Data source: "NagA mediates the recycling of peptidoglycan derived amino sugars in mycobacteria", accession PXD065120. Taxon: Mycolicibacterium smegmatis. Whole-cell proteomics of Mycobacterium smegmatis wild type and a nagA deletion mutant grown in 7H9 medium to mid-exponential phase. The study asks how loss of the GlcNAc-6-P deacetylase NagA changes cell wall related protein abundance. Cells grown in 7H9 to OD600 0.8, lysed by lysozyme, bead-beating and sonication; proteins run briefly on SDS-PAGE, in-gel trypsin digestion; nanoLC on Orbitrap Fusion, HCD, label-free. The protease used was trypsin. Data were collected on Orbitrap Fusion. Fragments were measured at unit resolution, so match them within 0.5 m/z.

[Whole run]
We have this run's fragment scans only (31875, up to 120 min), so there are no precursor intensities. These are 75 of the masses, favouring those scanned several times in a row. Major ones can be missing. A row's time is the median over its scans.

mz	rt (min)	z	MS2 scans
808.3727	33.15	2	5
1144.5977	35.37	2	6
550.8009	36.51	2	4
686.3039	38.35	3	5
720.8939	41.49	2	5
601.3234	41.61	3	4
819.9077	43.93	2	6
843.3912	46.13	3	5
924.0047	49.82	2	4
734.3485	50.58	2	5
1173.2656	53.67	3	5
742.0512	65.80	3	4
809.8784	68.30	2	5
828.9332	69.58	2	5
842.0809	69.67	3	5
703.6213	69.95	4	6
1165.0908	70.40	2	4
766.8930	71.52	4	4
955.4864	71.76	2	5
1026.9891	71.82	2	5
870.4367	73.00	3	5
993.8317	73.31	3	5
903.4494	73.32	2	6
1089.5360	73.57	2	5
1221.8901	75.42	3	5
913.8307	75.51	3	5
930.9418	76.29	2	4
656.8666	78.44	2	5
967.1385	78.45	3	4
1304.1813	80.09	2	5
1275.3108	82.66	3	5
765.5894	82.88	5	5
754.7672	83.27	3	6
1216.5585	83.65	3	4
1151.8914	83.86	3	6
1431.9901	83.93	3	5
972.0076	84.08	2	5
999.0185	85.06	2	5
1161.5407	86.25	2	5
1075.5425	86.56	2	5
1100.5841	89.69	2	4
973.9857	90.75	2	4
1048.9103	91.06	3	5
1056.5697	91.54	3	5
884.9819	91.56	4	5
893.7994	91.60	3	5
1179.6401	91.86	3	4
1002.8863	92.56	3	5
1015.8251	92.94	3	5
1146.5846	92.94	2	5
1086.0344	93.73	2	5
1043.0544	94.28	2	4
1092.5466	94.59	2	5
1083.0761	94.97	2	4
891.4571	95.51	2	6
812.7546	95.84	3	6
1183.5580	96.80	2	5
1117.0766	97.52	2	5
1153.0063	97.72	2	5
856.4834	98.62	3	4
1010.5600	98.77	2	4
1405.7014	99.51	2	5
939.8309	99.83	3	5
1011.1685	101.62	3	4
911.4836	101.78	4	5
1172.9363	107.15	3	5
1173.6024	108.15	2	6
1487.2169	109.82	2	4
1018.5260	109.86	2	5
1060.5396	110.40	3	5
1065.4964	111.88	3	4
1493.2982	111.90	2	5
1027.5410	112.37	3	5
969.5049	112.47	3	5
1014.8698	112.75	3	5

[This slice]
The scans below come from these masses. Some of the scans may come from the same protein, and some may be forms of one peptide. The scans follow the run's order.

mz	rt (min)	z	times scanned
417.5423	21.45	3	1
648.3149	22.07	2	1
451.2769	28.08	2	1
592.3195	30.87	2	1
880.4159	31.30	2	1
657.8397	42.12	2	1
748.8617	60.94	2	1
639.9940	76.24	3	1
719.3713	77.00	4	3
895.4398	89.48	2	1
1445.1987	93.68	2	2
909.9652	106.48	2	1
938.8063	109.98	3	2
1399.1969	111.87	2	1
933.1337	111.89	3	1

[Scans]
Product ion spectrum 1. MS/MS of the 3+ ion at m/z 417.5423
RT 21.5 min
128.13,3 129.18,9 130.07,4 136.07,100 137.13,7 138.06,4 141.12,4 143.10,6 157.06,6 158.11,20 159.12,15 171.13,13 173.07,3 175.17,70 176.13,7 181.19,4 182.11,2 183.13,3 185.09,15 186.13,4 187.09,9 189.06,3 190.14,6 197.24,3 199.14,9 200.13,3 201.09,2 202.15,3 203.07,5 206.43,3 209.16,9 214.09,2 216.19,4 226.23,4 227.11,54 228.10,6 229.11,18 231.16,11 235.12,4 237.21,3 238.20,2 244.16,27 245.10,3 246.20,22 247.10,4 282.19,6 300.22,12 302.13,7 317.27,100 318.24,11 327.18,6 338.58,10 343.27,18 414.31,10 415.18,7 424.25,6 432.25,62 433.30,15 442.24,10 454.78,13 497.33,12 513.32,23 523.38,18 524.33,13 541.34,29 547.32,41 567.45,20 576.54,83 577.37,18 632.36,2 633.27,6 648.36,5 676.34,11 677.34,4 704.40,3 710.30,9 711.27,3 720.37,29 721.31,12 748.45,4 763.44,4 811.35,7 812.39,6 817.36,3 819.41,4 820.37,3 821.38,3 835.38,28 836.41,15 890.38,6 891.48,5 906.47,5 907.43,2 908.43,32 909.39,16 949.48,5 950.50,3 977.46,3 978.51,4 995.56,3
Candidate: VSRPTYDDAAR (0.99)
From: Thiamine pyrophosphate enzyme-like TPP-binding protein (MSMEI_4527, I7GCM1)
Ions assigned: immonium Y at 136.07, y3 at 317.27, y10++ at 576.54, y1 at 175.17, y4 at 432.25, y5 at 547.32, y8 at 908.43, b5 at 541.34, y2 at 246.20, y1-NH3 at 158.11, y10-H2O++ at 567.45, b3 at 343.27, b5-H2O at 523.38, y8 M+1 at 909.39, y4 M+1 at 433.30, y8++ at 454.78, y3-NH3 at 300.22, y4-H2O at 414.31, y6 at 710.30, b2 at 187.09, y7 at 811.35, b7 at 819.41, b6 at 704.40, y6 M+1 at 711.27

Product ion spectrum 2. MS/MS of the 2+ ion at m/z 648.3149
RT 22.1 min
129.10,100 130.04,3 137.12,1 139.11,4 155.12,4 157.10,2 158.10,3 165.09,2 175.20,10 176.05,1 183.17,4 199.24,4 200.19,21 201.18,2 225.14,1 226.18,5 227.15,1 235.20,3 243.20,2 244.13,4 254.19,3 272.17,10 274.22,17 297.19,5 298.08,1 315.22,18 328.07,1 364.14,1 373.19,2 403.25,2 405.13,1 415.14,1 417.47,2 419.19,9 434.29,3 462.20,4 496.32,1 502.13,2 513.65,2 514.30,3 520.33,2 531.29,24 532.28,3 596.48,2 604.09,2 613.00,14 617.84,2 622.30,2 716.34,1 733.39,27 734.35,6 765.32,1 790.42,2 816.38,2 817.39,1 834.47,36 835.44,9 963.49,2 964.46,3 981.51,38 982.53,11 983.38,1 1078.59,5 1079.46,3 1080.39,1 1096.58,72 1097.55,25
Candidate: AKDFTSDQEVR (0.99)
From: Thiamine pyrophosphate enzyme-like TPP-binding protein (MSMEI_4527, I7GCM1)
Ions assigned: y9 at 1096.58, y8 at 981.51, y7 at 834.47, y6 at 733.39, y9 M+1 at 1097.55, y4 at 531.29, b2 at 200.19, b3 at 315.22, y2 at 274.22, y10++ at 613.00, y8 M+1 at 982.53, y1 at 175.20, y7 M+1 at 835.44, y6 M+1 at 734.35, b3-H2O at 297.19, y9-H2O at 1078.59, b4 at 462.20, b2-NH3 at 183.17, y4-NH3 at 514.30, y4 M+1 at 532.28, a4 at 434.29, y1-NH3 at 158.10, y8-NH3 at 964.46, y3 at 403.25, y8-H2O at 963.49

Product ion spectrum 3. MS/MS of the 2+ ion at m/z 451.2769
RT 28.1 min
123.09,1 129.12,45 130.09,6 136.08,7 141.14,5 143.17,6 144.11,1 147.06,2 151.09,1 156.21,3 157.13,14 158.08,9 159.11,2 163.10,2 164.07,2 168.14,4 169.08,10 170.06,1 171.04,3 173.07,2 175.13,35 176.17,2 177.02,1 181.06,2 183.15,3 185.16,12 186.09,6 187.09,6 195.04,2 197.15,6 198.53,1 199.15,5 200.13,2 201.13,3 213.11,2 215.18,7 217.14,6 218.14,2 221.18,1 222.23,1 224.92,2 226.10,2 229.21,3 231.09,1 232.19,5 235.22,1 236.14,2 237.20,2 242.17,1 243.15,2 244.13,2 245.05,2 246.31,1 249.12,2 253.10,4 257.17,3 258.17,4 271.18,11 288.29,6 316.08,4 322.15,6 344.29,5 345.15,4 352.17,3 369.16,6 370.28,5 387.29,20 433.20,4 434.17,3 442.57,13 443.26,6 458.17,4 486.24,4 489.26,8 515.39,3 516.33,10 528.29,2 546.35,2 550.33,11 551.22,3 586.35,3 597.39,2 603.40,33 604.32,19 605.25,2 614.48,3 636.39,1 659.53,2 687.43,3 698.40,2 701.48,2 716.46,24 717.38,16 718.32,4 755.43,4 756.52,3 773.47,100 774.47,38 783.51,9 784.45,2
Candidate: KGLSEVLR (0.99)
From: Thiamine pyrophosphate enzyme-like TPP-binding protein (MSMEI_4527, I7GCM1)
Ions assigned: y7 at 773.47, y7 M+1 at 774.47, y1 at 175.13, y5 at 603.40, y6 at 716.46, y3 at 387.29, y1-H2O at 157.13, precursor-H2O++ at 442.57, a3 or y2-NH3 at 271.18, y4 at 516.33, b2-NH3 at 169.08, y2 at 288.29, b2-H2O at 168.14, y7-H2O at 755.43, b5 at 515.39, b6 at 614.48, y6-H2O at 698.40

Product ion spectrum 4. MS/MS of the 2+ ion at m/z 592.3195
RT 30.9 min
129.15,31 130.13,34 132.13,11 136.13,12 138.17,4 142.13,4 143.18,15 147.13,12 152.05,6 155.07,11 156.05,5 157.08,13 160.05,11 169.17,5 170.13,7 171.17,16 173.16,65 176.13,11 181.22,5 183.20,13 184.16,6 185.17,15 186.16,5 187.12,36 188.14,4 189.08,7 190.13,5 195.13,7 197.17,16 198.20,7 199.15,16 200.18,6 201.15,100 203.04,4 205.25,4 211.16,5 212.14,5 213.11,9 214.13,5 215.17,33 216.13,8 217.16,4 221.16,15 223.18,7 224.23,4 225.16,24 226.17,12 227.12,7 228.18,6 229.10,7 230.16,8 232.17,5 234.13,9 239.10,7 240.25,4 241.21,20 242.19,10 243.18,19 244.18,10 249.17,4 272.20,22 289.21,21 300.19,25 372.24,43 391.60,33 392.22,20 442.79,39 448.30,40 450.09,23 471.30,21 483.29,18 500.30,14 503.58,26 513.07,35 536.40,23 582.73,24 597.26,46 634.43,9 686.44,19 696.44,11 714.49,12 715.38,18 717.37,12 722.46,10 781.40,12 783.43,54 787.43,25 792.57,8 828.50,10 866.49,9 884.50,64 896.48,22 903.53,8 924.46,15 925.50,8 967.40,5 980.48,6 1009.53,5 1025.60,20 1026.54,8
Candidate: SLVPTADQPQK (0.98)
From: Thiamine pyrophosphate enzyme-like TPP-binding protein (MSMEI_4527, I7GCM1)
Ions assigned: b2 at 201.15, a2 at 173.16, y8 at 884.50, y3 at 372.24, y8++ at 442.79, y1-NH3 at 130.13, y1-H2O at 129.15, y7 at 787.43, b3 at 300.19, a3 at 272.20, y6 at 686.44, y4-NH3 or y9-H2O++ at 483.29, y4 at 500.30, b2-H2O at 183.20, y1 at 147.13, y8-H2O at 866.49, a10 at 1009.53

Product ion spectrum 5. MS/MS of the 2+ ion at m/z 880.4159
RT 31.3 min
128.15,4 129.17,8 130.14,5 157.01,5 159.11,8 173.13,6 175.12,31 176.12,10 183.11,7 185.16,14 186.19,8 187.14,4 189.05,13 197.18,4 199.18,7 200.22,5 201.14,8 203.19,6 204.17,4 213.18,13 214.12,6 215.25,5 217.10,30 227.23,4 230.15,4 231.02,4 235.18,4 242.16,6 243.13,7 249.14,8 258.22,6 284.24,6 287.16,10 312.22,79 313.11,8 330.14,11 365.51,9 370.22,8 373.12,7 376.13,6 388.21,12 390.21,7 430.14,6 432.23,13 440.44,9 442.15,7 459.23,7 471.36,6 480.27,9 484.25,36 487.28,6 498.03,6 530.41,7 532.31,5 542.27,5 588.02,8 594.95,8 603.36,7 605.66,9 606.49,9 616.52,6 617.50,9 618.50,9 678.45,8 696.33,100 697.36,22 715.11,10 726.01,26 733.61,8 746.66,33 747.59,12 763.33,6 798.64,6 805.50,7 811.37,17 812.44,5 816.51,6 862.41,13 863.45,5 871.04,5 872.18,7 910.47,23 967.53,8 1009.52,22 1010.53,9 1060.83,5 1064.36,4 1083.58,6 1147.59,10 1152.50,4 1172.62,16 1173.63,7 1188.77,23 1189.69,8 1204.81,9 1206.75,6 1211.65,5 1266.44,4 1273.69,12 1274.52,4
Candidate: VTTGQTYVVDPDGDHR (0.99)
From: Carbamoyl phosphate synthase small chain (carA, I7G8A7)
Ions assigned: y6 at 696.33, y2 at 312.22, y4 at 484.25, y1 at 175.12, y8 at 910.47, y9 at 1009.52, y6 M+1 at 697.36, y7 at 811.37, y10 at 1172.62, y11 at 1273.69, y9 M+1 at 1010.53, b2 at 201.14, a5 at 459.23, y10 M+1 at 1173.63, b2-H2O at 183.11, a2 at 173.13, b3-H2O at 284.24, b5 at 487.28, y7 M+1 at 812.44, y11 M+1 at 1274.52

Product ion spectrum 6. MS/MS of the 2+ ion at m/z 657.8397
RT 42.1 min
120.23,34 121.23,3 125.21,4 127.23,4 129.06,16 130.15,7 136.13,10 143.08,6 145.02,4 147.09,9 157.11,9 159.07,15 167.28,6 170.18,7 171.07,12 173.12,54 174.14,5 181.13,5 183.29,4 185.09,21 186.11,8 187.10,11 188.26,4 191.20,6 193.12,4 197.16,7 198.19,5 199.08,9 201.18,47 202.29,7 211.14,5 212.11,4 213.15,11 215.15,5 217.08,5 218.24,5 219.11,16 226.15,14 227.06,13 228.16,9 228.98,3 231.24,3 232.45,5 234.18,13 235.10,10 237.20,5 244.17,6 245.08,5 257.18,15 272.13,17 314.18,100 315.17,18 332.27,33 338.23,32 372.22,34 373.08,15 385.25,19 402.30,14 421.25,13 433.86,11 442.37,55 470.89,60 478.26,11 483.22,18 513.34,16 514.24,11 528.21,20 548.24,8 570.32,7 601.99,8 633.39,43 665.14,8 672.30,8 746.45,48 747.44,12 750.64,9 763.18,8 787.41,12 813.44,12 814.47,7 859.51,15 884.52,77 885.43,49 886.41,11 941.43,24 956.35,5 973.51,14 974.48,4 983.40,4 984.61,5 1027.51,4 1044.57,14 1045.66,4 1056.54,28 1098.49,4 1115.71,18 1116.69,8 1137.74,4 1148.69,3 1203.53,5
Against scan 4, this peptide measures about 131.04 Da heavier. Recurring here: scan 4's y1, y3, y7 and y8. Moved by the same mass: scan 4's b2 to 332.27 (b3 here).
Candidate: MSLVPTADQPQK (0.98)
From: Thiamine pyrophosphate enzyme-like TPP-binding protein (MSMEI_4527, I7GCM1)
Ions assigned: b3-H2O at 314.18, y8 at 884.52, y8 M+1 at 885.43, b2-H2O at 201.18, y3 at 372.22, b3 at 332.27, b5 at 528.21, y4-NH3 or y9-H2O++ at 483.22, y1-H2O at 129.06, b2 at 219.11, y2-H2O at 257.18, y7 at 787.41, y1 at 147.09, a2 at 191.20

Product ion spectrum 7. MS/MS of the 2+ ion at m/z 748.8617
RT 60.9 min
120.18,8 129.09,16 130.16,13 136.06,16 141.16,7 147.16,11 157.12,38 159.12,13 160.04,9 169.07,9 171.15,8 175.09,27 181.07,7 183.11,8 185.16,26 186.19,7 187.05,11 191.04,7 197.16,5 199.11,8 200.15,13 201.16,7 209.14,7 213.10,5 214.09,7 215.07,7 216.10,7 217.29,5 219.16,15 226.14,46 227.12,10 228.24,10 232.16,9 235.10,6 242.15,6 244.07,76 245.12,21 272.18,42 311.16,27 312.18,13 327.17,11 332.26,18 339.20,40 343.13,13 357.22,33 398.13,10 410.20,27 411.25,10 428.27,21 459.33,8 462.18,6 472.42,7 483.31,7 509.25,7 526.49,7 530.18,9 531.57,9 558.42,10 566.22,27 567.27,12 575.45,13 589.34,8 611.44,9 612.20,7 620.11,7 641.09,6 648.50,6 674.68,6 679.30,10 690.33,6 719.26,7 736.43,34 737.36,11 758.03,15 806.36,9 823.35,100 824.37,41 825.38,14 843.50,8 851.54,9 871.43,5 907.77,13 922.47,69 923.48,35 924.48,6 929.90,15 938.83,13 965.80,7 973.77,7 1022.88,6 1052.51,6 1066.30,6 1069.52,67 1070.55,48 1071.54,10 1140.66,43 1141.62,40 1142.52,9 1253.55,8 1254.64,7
Candidate: ENIAFVSGIGC(cam)SSR (0.99)
From: Thiamine pyrophosphate enzyme-like TPP-binding protein (MSMEI_4527, I7GCM1)
Ions assigned: y8 at 823.35, b2 at 244.07, y9 at 922.47, y10 at 1069.52, y10 M+1 at 1070.55, b2-H2O at 226.14, y11 at 1140.66, y8 M+1 at 824.37, b3-H2O at 339.20, y1-H2O at 157.12, y9 M+1 at 923.48, y7 at 736.43, b3 at 357.22, b4-H2O at 410.20, y5 at 566.22, y1 at 175.09, b4 at 428.27, b5 at 575.45, y5 M+1 at 567.27, y7 M+1 at 737.36, y6 at 679.30, b5-NH3 at 558.42, y8-NH3 at 806.36, immonium F at 120.18, y7-NH3 at 719.26, a2 at 216.10, y4 at 509.25, y10-NH3 at 1052.51

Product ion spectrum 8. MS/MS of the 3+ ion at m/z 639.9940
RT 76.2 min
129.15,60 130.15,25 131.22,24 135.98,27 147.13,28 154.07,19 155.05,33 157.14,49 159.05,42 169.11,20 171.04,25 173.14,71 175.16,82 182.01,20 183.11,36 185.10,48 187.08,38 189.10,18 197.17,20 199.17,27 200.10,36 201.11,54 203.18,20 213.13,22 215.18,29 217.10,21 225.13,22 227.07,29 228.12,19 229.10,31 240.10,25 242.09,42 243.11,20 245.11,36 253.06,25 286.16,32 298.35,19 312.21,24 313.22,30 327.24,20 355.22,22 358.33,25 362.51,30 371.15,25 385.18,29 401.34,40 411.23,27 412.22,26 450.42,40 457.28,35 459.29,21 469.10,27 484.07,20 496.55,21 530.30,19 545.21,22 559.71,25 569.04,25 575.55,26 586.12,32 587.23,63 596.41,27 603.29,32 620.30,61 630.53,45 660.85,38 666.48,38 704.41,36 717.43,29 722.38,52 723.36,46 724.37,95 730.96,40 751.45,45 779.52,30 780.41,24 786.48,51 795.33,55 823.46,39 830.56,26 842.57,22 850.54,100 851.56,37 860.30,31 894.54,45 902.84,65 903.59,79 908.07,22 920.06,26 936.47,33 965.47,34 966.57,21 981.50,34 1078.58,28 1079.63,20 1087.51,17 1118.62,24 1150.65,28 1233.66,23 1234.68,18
Candidate: LSEQNLDHMVMGIFRK (0.99)
From: Thiamine pyrophosphate enzyme-like TPP-binding protein (MSMEI_4527, I7GCM1)
Ions assigned: y7 at 850.54, a2 at 173.14, y15++ at 902.84, y5 at 620.30, y1-H2O at 129.15, y13++ at 795.33, b2 at 201.11, y6 at 751.45, y3 at 450.42, y12++ at 730.96, y7 M+1 at 851.56, b2-H2O at 183.11, y8 at 981.50, y1 at 147.13, b8++ at 469.10, y9++ at 559.71, y9 at 1118.62, b3-H2O at 312.21, y10 at 1233.66, y10 M+1 at 1234.68

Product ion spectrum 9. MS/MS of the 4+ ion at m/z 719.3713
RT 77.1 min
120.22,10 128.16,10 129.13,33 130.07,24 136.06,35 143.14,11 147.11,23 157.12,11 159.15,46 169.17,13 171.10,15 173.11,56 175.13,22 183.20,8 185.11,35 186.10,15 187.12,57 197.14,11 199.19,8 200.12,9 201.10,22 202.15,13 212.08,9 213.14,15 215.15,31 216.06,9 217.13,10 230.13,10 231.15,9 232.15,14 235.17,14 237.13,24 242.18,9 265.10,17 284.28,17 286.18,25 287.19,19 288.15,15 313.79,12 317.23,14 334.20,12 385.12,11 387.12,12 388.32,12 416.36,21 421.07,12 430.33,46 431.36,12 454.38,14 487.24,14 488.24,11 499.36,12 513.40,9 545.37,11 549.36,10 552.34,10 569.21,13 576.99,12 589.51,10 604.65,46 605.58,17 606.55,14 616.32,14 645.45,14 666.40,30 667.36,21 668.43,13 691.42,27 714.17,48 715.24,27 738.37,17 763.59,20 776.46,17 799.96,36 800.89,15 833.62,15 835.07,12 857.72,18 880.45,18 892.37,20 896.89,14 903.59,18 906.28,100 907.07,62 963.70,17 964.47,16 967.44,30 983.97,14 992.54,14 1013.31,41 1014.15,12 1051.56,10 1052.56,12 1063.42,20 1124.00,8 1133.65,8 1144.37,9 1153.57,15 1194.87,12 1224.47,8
Candidate: VTTGQTYVVDPDGDHRFTVAAVDLGIK (0.99)
From: Carbamoyl phosphate synthase small chain (carA, I7G8A7)
Ions assigned: y17++ at 906.28, a2 at 173.11, y13++ at 714.17, y17+++ at 604.65, y4 at 430.33, y3++ at 159.15, y19++ at 1013.31, y15++ at 799.96, immonium Y at 136.06, y1-H2O at 129.13, y1 at 147.11, b2 at 201.10, y16++ at 857.72, y18++ at 963.70, b5 at 487.24, y3 at 317.23, y4 M+1 at 431.36, y22++ at 1194.87, y5 at 545.37, immonium F at 120.22, y2-H2O at 242.18, y21++ at 1144.37, b2-H2O at 183.20, y11 at 1133.65

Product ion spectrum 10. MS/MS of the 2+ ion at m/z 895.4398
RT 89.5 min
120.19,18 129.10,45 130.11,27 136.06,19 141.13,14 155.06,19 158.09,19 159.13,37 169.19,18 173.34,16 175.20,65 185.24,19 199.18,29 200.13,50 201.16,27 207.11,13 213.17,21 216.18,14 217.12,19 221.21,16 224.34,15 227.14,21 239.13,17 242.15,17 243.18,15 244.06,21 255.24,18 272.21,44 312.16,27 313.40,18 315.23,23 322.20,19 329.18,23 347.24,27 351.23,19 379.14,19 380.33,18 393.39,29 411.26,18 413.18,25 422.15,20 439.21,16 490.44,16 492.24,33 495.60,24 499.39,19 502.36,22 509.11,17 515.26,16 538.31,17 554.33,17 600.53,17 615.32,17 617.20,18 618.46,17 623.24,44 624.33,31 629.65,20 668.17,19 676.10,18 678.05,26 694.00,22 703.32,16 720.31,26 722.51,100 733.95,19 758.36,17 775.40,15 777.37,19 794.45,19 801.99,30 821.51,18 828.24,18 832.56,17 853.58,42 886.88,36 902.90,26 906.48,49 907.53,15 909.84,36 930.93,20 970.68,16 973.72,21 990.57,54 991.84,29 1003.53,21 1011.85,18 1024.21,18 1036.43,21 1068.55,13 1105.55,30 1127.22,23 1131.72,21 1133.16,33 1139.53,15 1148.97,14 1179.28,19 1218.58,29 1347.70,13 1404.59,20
Compared with scan 8, this peptide measures about 128.10 Da lighter. Shifted by that mass: that scan's y3 to 322.20 (y2 here), y5 to 492.24 (y4 here), y6 to 623.24 (y5 here), y7 to 722.51 (y6 here), y8 to 853.58 (y7 here).
Candidate: LSEQNLDHMVMGIFR (0.99)
From: Thiamine pyrophosphate enzyme-like TPP-binding protein (MSMEI_4527, I7GCM1)
Ions assigned: y6 at 722.51, y1 at 175.20, y8 at 990.57, y5 at 623.24, y7 at 853.58, precursor-H2O++ at 886.88, y4 at 492.24, y9 at 1105.55, y10 at 1218.58, b3-H2O at 312.16, y1-NH3 at 158.09, y2 at 322.20, immonium F at 120.19, b5-H2O at 554.33, b9 at 1068.55

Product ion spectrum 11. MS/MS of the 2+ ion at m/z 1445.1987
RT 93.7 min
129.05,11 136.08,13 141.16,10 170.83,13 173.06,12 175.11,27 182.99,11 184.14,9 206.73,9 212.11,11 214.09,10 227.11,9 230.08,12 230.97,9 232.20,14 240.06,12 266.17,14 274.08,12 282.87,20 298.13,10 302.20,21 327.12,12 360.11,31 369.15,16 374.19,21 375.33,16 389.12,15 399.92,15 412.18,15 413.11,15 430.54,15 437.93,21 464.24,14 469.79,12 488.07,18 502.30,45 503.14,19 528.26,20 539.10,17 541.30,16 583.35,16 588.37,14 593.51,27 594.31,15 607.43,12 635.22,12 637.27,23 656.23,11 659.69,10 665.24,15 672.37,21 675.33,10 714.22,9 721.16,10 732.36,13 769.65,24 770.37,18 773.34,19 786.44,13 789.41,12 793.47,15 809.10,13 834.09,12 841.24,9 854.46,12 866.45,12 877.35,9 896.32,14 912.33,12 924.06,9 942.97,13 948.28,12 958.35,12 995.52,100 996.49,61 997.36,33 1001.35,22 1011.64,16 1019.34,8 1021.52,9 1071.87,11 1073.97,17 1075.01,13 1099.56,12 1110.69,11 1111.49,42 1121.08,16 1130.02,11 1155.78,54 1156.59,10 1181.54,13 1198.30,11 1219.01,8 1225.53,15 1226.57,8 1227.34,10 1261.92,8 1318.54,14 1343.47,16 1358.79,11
Candidate: TAEVSADDIVVHDAQIDDPAYAFALSR (0.99)
From: Thiamine pyrophosphate enzyme-like TPP-binding protein (MSMEI_4527, I7GCM1)
Ions assigned: y9 at 995.52, y9 M+1 at 996.49, y1 at 175.11, y5 at 593.51, b10 at 1001.35, b3 at 302.20, b5 at 488.07, b6-H2O at 541.30, y11 at 1225.53, immonium Y at 136.08, b8 at 789.41, a3 at 274.08, b2 at 173.06, b7-H2O at 656.23, y10 at 1110.69, y11 M+1 at 1226.57

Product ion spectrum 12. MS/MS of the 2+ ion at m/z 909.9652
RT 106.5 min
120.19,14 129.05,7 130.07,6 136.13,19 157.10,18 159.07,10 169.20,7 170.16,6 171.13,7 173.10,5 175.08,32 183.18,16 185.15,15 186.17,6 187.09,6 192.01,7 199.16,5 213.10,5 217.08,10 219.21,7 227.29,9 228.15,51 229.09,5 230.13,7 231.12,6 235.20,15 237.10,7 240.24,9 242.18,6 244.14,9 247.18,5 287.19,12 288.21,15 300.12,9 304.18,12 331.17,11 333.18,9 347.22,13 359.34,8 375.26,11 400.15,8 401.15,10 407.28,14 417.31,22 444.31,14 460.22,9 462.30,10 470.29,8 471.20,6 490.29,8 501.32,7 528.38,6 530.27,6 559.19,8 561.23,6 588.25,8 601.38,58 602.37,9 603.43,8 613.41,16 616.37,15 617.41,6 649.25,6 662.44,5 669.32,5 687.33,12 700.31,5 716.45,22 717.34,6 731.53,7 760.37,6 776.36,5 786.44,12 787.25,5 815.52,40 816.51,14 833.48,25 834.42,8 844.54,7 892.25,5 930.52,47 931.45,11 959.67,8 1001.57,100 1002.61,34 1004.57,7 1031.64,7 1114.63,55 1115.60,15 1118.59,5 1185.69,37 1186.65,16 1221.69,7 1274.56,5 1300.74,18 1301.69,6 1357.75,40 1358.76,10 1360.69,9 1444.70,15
Candidate: AGVFSGDALADVDALLER (0.99)
From: Carbamoyl phosphate synthase small chain (carA, I7G8A7)
Ions assigned: y9 at 1001.57, y5 at 601.38, y10 at 1114.63, b3 at 228.15, y8 at 930.52, y7 at 815.52, y13 at 1357.75, y11 at 1185.69, y9 M+1 at 1002.61, y1 at 175.08, y6 at 716.45, y3 at 417.31, y1-H2O at 157.10, y12 at 1300.74, y11 M+1 at 1186.65, b7-H2O at 616.37, y14 at 1444.70, y10 M+1 at 1115.60, b5-H2O at 444.31, immonium F at 120.19, y7 M+1 at 816.51, a4 at 347.22, y2-NH3 at 287.19, y2 at 304.18, b8-H2O at 687.33, y8 M+1 at 931.45, b4 at 375.26, b5 at 462.30, y13 M+1 at 1358.76, y5 M+1 at 602.37, b2 at 129.05, b11 at 1004.57, y6 M+1 at 717.34, b7-H2O M+1 at 617.41, y4 at 530.27, y12 M+1 at 1301.69

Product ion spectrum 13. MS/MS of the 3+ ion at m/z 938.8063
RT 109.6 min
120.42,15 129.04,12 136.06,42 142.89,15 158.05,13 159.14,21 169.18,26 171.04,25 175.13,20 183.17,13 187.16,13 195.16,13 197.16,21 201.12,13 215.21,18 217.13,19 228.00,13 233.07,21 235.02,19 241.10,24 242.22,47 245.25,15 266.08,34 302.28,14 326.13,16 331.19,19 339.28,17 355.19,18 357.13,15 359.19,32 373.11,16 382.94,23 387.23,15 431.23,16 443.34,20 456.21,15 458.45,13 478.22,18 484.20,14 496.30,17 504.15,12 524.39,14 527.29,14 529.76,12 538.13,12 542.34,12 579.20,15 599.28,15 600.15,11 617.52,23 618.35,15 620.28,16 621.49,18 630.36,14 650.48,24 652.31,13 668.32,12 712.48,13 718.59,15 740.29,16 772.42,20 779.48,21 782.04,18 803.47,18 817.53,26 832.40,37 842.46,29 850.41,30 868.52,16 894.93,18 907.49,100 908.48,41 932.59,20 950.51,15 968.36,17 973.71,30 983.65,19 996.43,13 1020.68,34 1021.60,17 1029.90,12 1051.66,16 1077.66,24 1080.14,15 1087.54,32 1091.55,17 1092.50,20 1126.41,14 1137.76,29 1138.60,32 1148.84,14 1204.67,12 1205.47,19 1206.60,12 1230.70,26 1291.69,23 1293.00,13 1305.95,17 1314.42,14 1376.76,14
Candidate: STPM(ox)GSLDYPFNPVSLALGAEATFVGR picked at isotope +1 (0.85)
From: Thiamine pyrophosphate enzyme-like TPP-binding protein (MSMEI_4527, I7GCM1)
Ions assigned: y9 at 907.49, immonium Y at 136.06, y9 M+1 at 908.48, y10 at 1020.68, b19-H2O++ at 973.71, y8 at 850.41, b2-H2O at 171.04, y6 at 650.48, y13 or b25++ at 1291.69, y7 at 779.48, precursor-H2O+++ at 932.59, y1 at 175.13, y3 at 331.19, y4 at 478.22, b9 at 968.36, y11 at 1091.55, y10 M+1 at 1021.60, y5 at 579.20, b9-H2O at 950.51, b13++ at 712.48, y12 at 1204.67

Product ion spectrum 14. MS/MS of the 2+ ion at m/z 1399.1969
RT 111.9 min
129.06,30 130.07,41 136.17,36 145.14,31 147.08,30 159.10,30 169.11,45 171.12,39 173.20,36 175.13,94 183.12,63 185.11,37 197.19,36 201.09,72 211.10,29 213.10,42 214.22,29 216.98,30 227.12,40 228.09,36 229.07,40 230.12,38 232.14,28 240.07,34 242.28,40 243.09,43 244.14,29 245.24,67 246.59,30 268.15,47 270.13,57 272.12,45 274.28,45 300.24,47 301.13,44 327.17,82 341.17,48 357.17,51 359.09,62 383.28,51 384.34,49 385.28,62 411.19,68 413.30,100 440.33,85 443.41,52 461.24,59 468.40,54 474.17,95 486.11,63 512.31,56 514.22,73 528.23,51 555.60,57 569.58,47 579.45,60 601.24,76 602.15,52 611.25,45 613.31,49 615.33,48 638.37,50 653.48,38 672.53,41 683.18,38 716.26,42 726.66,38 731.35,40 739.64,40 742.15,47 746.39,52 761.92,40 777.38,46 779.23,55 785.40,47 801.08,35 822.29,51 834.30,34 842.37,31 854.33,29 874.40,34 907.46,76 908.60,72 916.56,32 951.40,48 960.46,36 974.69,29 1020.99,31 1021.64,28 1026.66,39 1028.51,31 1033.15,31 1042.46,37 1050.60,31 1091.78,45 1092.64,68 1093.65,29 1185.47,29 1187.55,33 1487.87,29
Candidate: STPMGSLDYPFNPVSLALGAEATFVGR (0.90)
From: Thiamine pyrophosphate enzyme-like TPP-binding protein (MSMEI_4527, I7GCM1)
Ions assigned: b5 at 474.17, y1 at 175.13, y9 at 907.46, y5 at 579.45, b3-H2O at 268.15, b2-H2O at 171.12, immonium Y at 136.17, y15 at 1487.87, y2 at 232.14

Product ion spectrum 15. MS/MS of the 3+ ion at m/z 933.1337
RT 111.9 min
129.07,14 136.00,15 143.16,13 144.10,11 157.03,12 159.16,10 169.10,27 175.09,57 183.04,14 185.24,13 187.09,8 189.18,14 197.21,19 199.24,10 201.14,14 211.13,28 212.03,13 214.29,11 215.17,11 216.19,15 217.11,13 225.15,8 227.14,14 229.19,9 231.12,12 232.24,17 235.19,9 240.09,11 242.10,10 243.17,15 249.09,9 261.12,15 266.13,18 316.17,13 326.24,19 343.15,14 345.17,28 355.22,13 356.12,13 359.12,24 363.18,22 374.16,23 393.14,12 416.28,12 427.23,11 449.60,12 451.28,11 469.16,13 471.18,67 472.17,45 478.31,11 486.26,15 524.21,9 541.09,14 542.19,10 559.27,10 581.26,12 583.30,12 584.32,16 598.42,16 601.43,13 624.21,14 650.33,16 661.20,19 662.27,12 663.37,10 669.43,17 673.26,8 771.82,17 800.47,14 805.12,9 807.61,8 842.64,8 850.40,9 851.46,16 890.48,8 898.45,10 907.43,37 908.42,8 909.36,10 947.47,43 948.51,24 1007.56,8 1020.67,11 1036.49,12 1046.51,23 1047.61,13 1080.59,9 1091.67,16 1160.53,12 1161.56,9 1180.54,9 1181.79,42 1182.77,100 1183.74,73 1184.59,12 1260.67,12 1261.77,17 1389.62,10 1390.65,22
Same neutral mass as scan 14, at another charge and at about the same time. The peaks in common include that scan's y1, y2 and y9.
Candidate: STPMGSLDYPFNPVSLALGAEATFVGR (0.90)
From: Thiamine pyrophosphate enzyme-like TPP-binding protein (MSMEI_4527, I7GCM1)
Ions assigned: y1 at 175.09, y9 at 907.43, y14 at 1390.65, y2 at 232.24, y6 at 650.33, y11 at 1091.67, immonium Y at 136.00, b2 at 189.18, b23++ at 1160.53, y10 at 1020.67, y4 at 478.31, y8 at 850.40, y9 M+1 at 908.42

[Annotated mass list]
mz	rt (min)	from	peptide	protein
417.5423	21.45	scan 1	VSRPTYDDAAR	Thiamine pyrophosphate enzyme-like TPP-binding protein (I7GCM1)
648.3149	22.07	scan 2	AKDFTSDQEVR	Thiamine pyrophosphate enzyme-like TPP-binding protein (I7GCM1)
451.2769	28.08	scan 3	KGLSEVLR	Thiamine pyrophosphate enzyme-like TPP-binding protein (I7GCM1)
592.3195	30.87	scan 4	SLVPTADQPQK	Thiamine pyrophosphate enzyme-like TPP-binding protein (I7GCM1)
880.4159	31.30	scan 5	VTTGQTYVVDPDGDHR	carA
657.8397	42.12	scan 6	MSLVPTADQPQK	Thiamine pyrophosphate enzyme-like TPP-binding protein (I7GCM1)
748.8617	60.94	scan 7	ENIAFVSGIGC(cam)SSR	Thiamine pyrophosphate enzyme-like TPP-binding protein (I7GCM1)
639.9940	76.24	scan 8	LSEQNLDHMVMGIFRK	Thiamine pyrophosphate enzyme-like TPP-binding protein (I7GCM1)
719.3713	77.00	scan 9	VTTGQTYVVDPDGDHRFTVAAVDLGIK	carA
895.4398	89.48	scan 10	LSEQNLDHMVMGIFR	Thiamine pyrophosphate enzyme-like TPP-binding protein (I7GCM1)
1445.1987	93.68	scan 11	TAEVSADDIVVHDAQIDDPAYAFALSR	Thiamine pyrophosphate enzyme-like TPP-binding protein (I7GCM1)
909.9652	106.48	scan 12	AGVFSGDALADVDALLER	carA
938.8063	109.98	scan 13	STPM(ox)GSLDYPFNPVSLALGAEATFVGR picked at isotope +1	Thiamine pyrophosphate enzyme-like TPP-binding protein (I7GCM1)
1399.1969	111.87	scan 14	STPMGSLDYPFNPVSLALGAEATFVGR	Thiamine pyrophosphate enzyme-like TPP-binding protein (I7GCM1)
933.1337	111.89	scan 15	STPMGSLDYPFNPVSLALGAEATFVGR	Thiamine pyrophosphate enzyme-like TPP-binding protein (I7GCM1)

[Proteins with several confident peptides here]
- Scans 1, 2, 3, 4, 6, 7, 8, 10, 11, 13, 14 and 15: 10 peptides of Thiamine pyrophosphate enzyme-like TPP-binding protein (MSMEI_4527, I7GCM1). These scans cover residues 19-41, 67-80, 169-195, 202-209 and 277-330 of its 360 residues.
- Scans 5, 9 and 12: 3 peptides of Carbamoyl phosphate synthase small chain (carA, I7G8A7). These scans cover residues 139-156 and 172-198 of its 382 residues.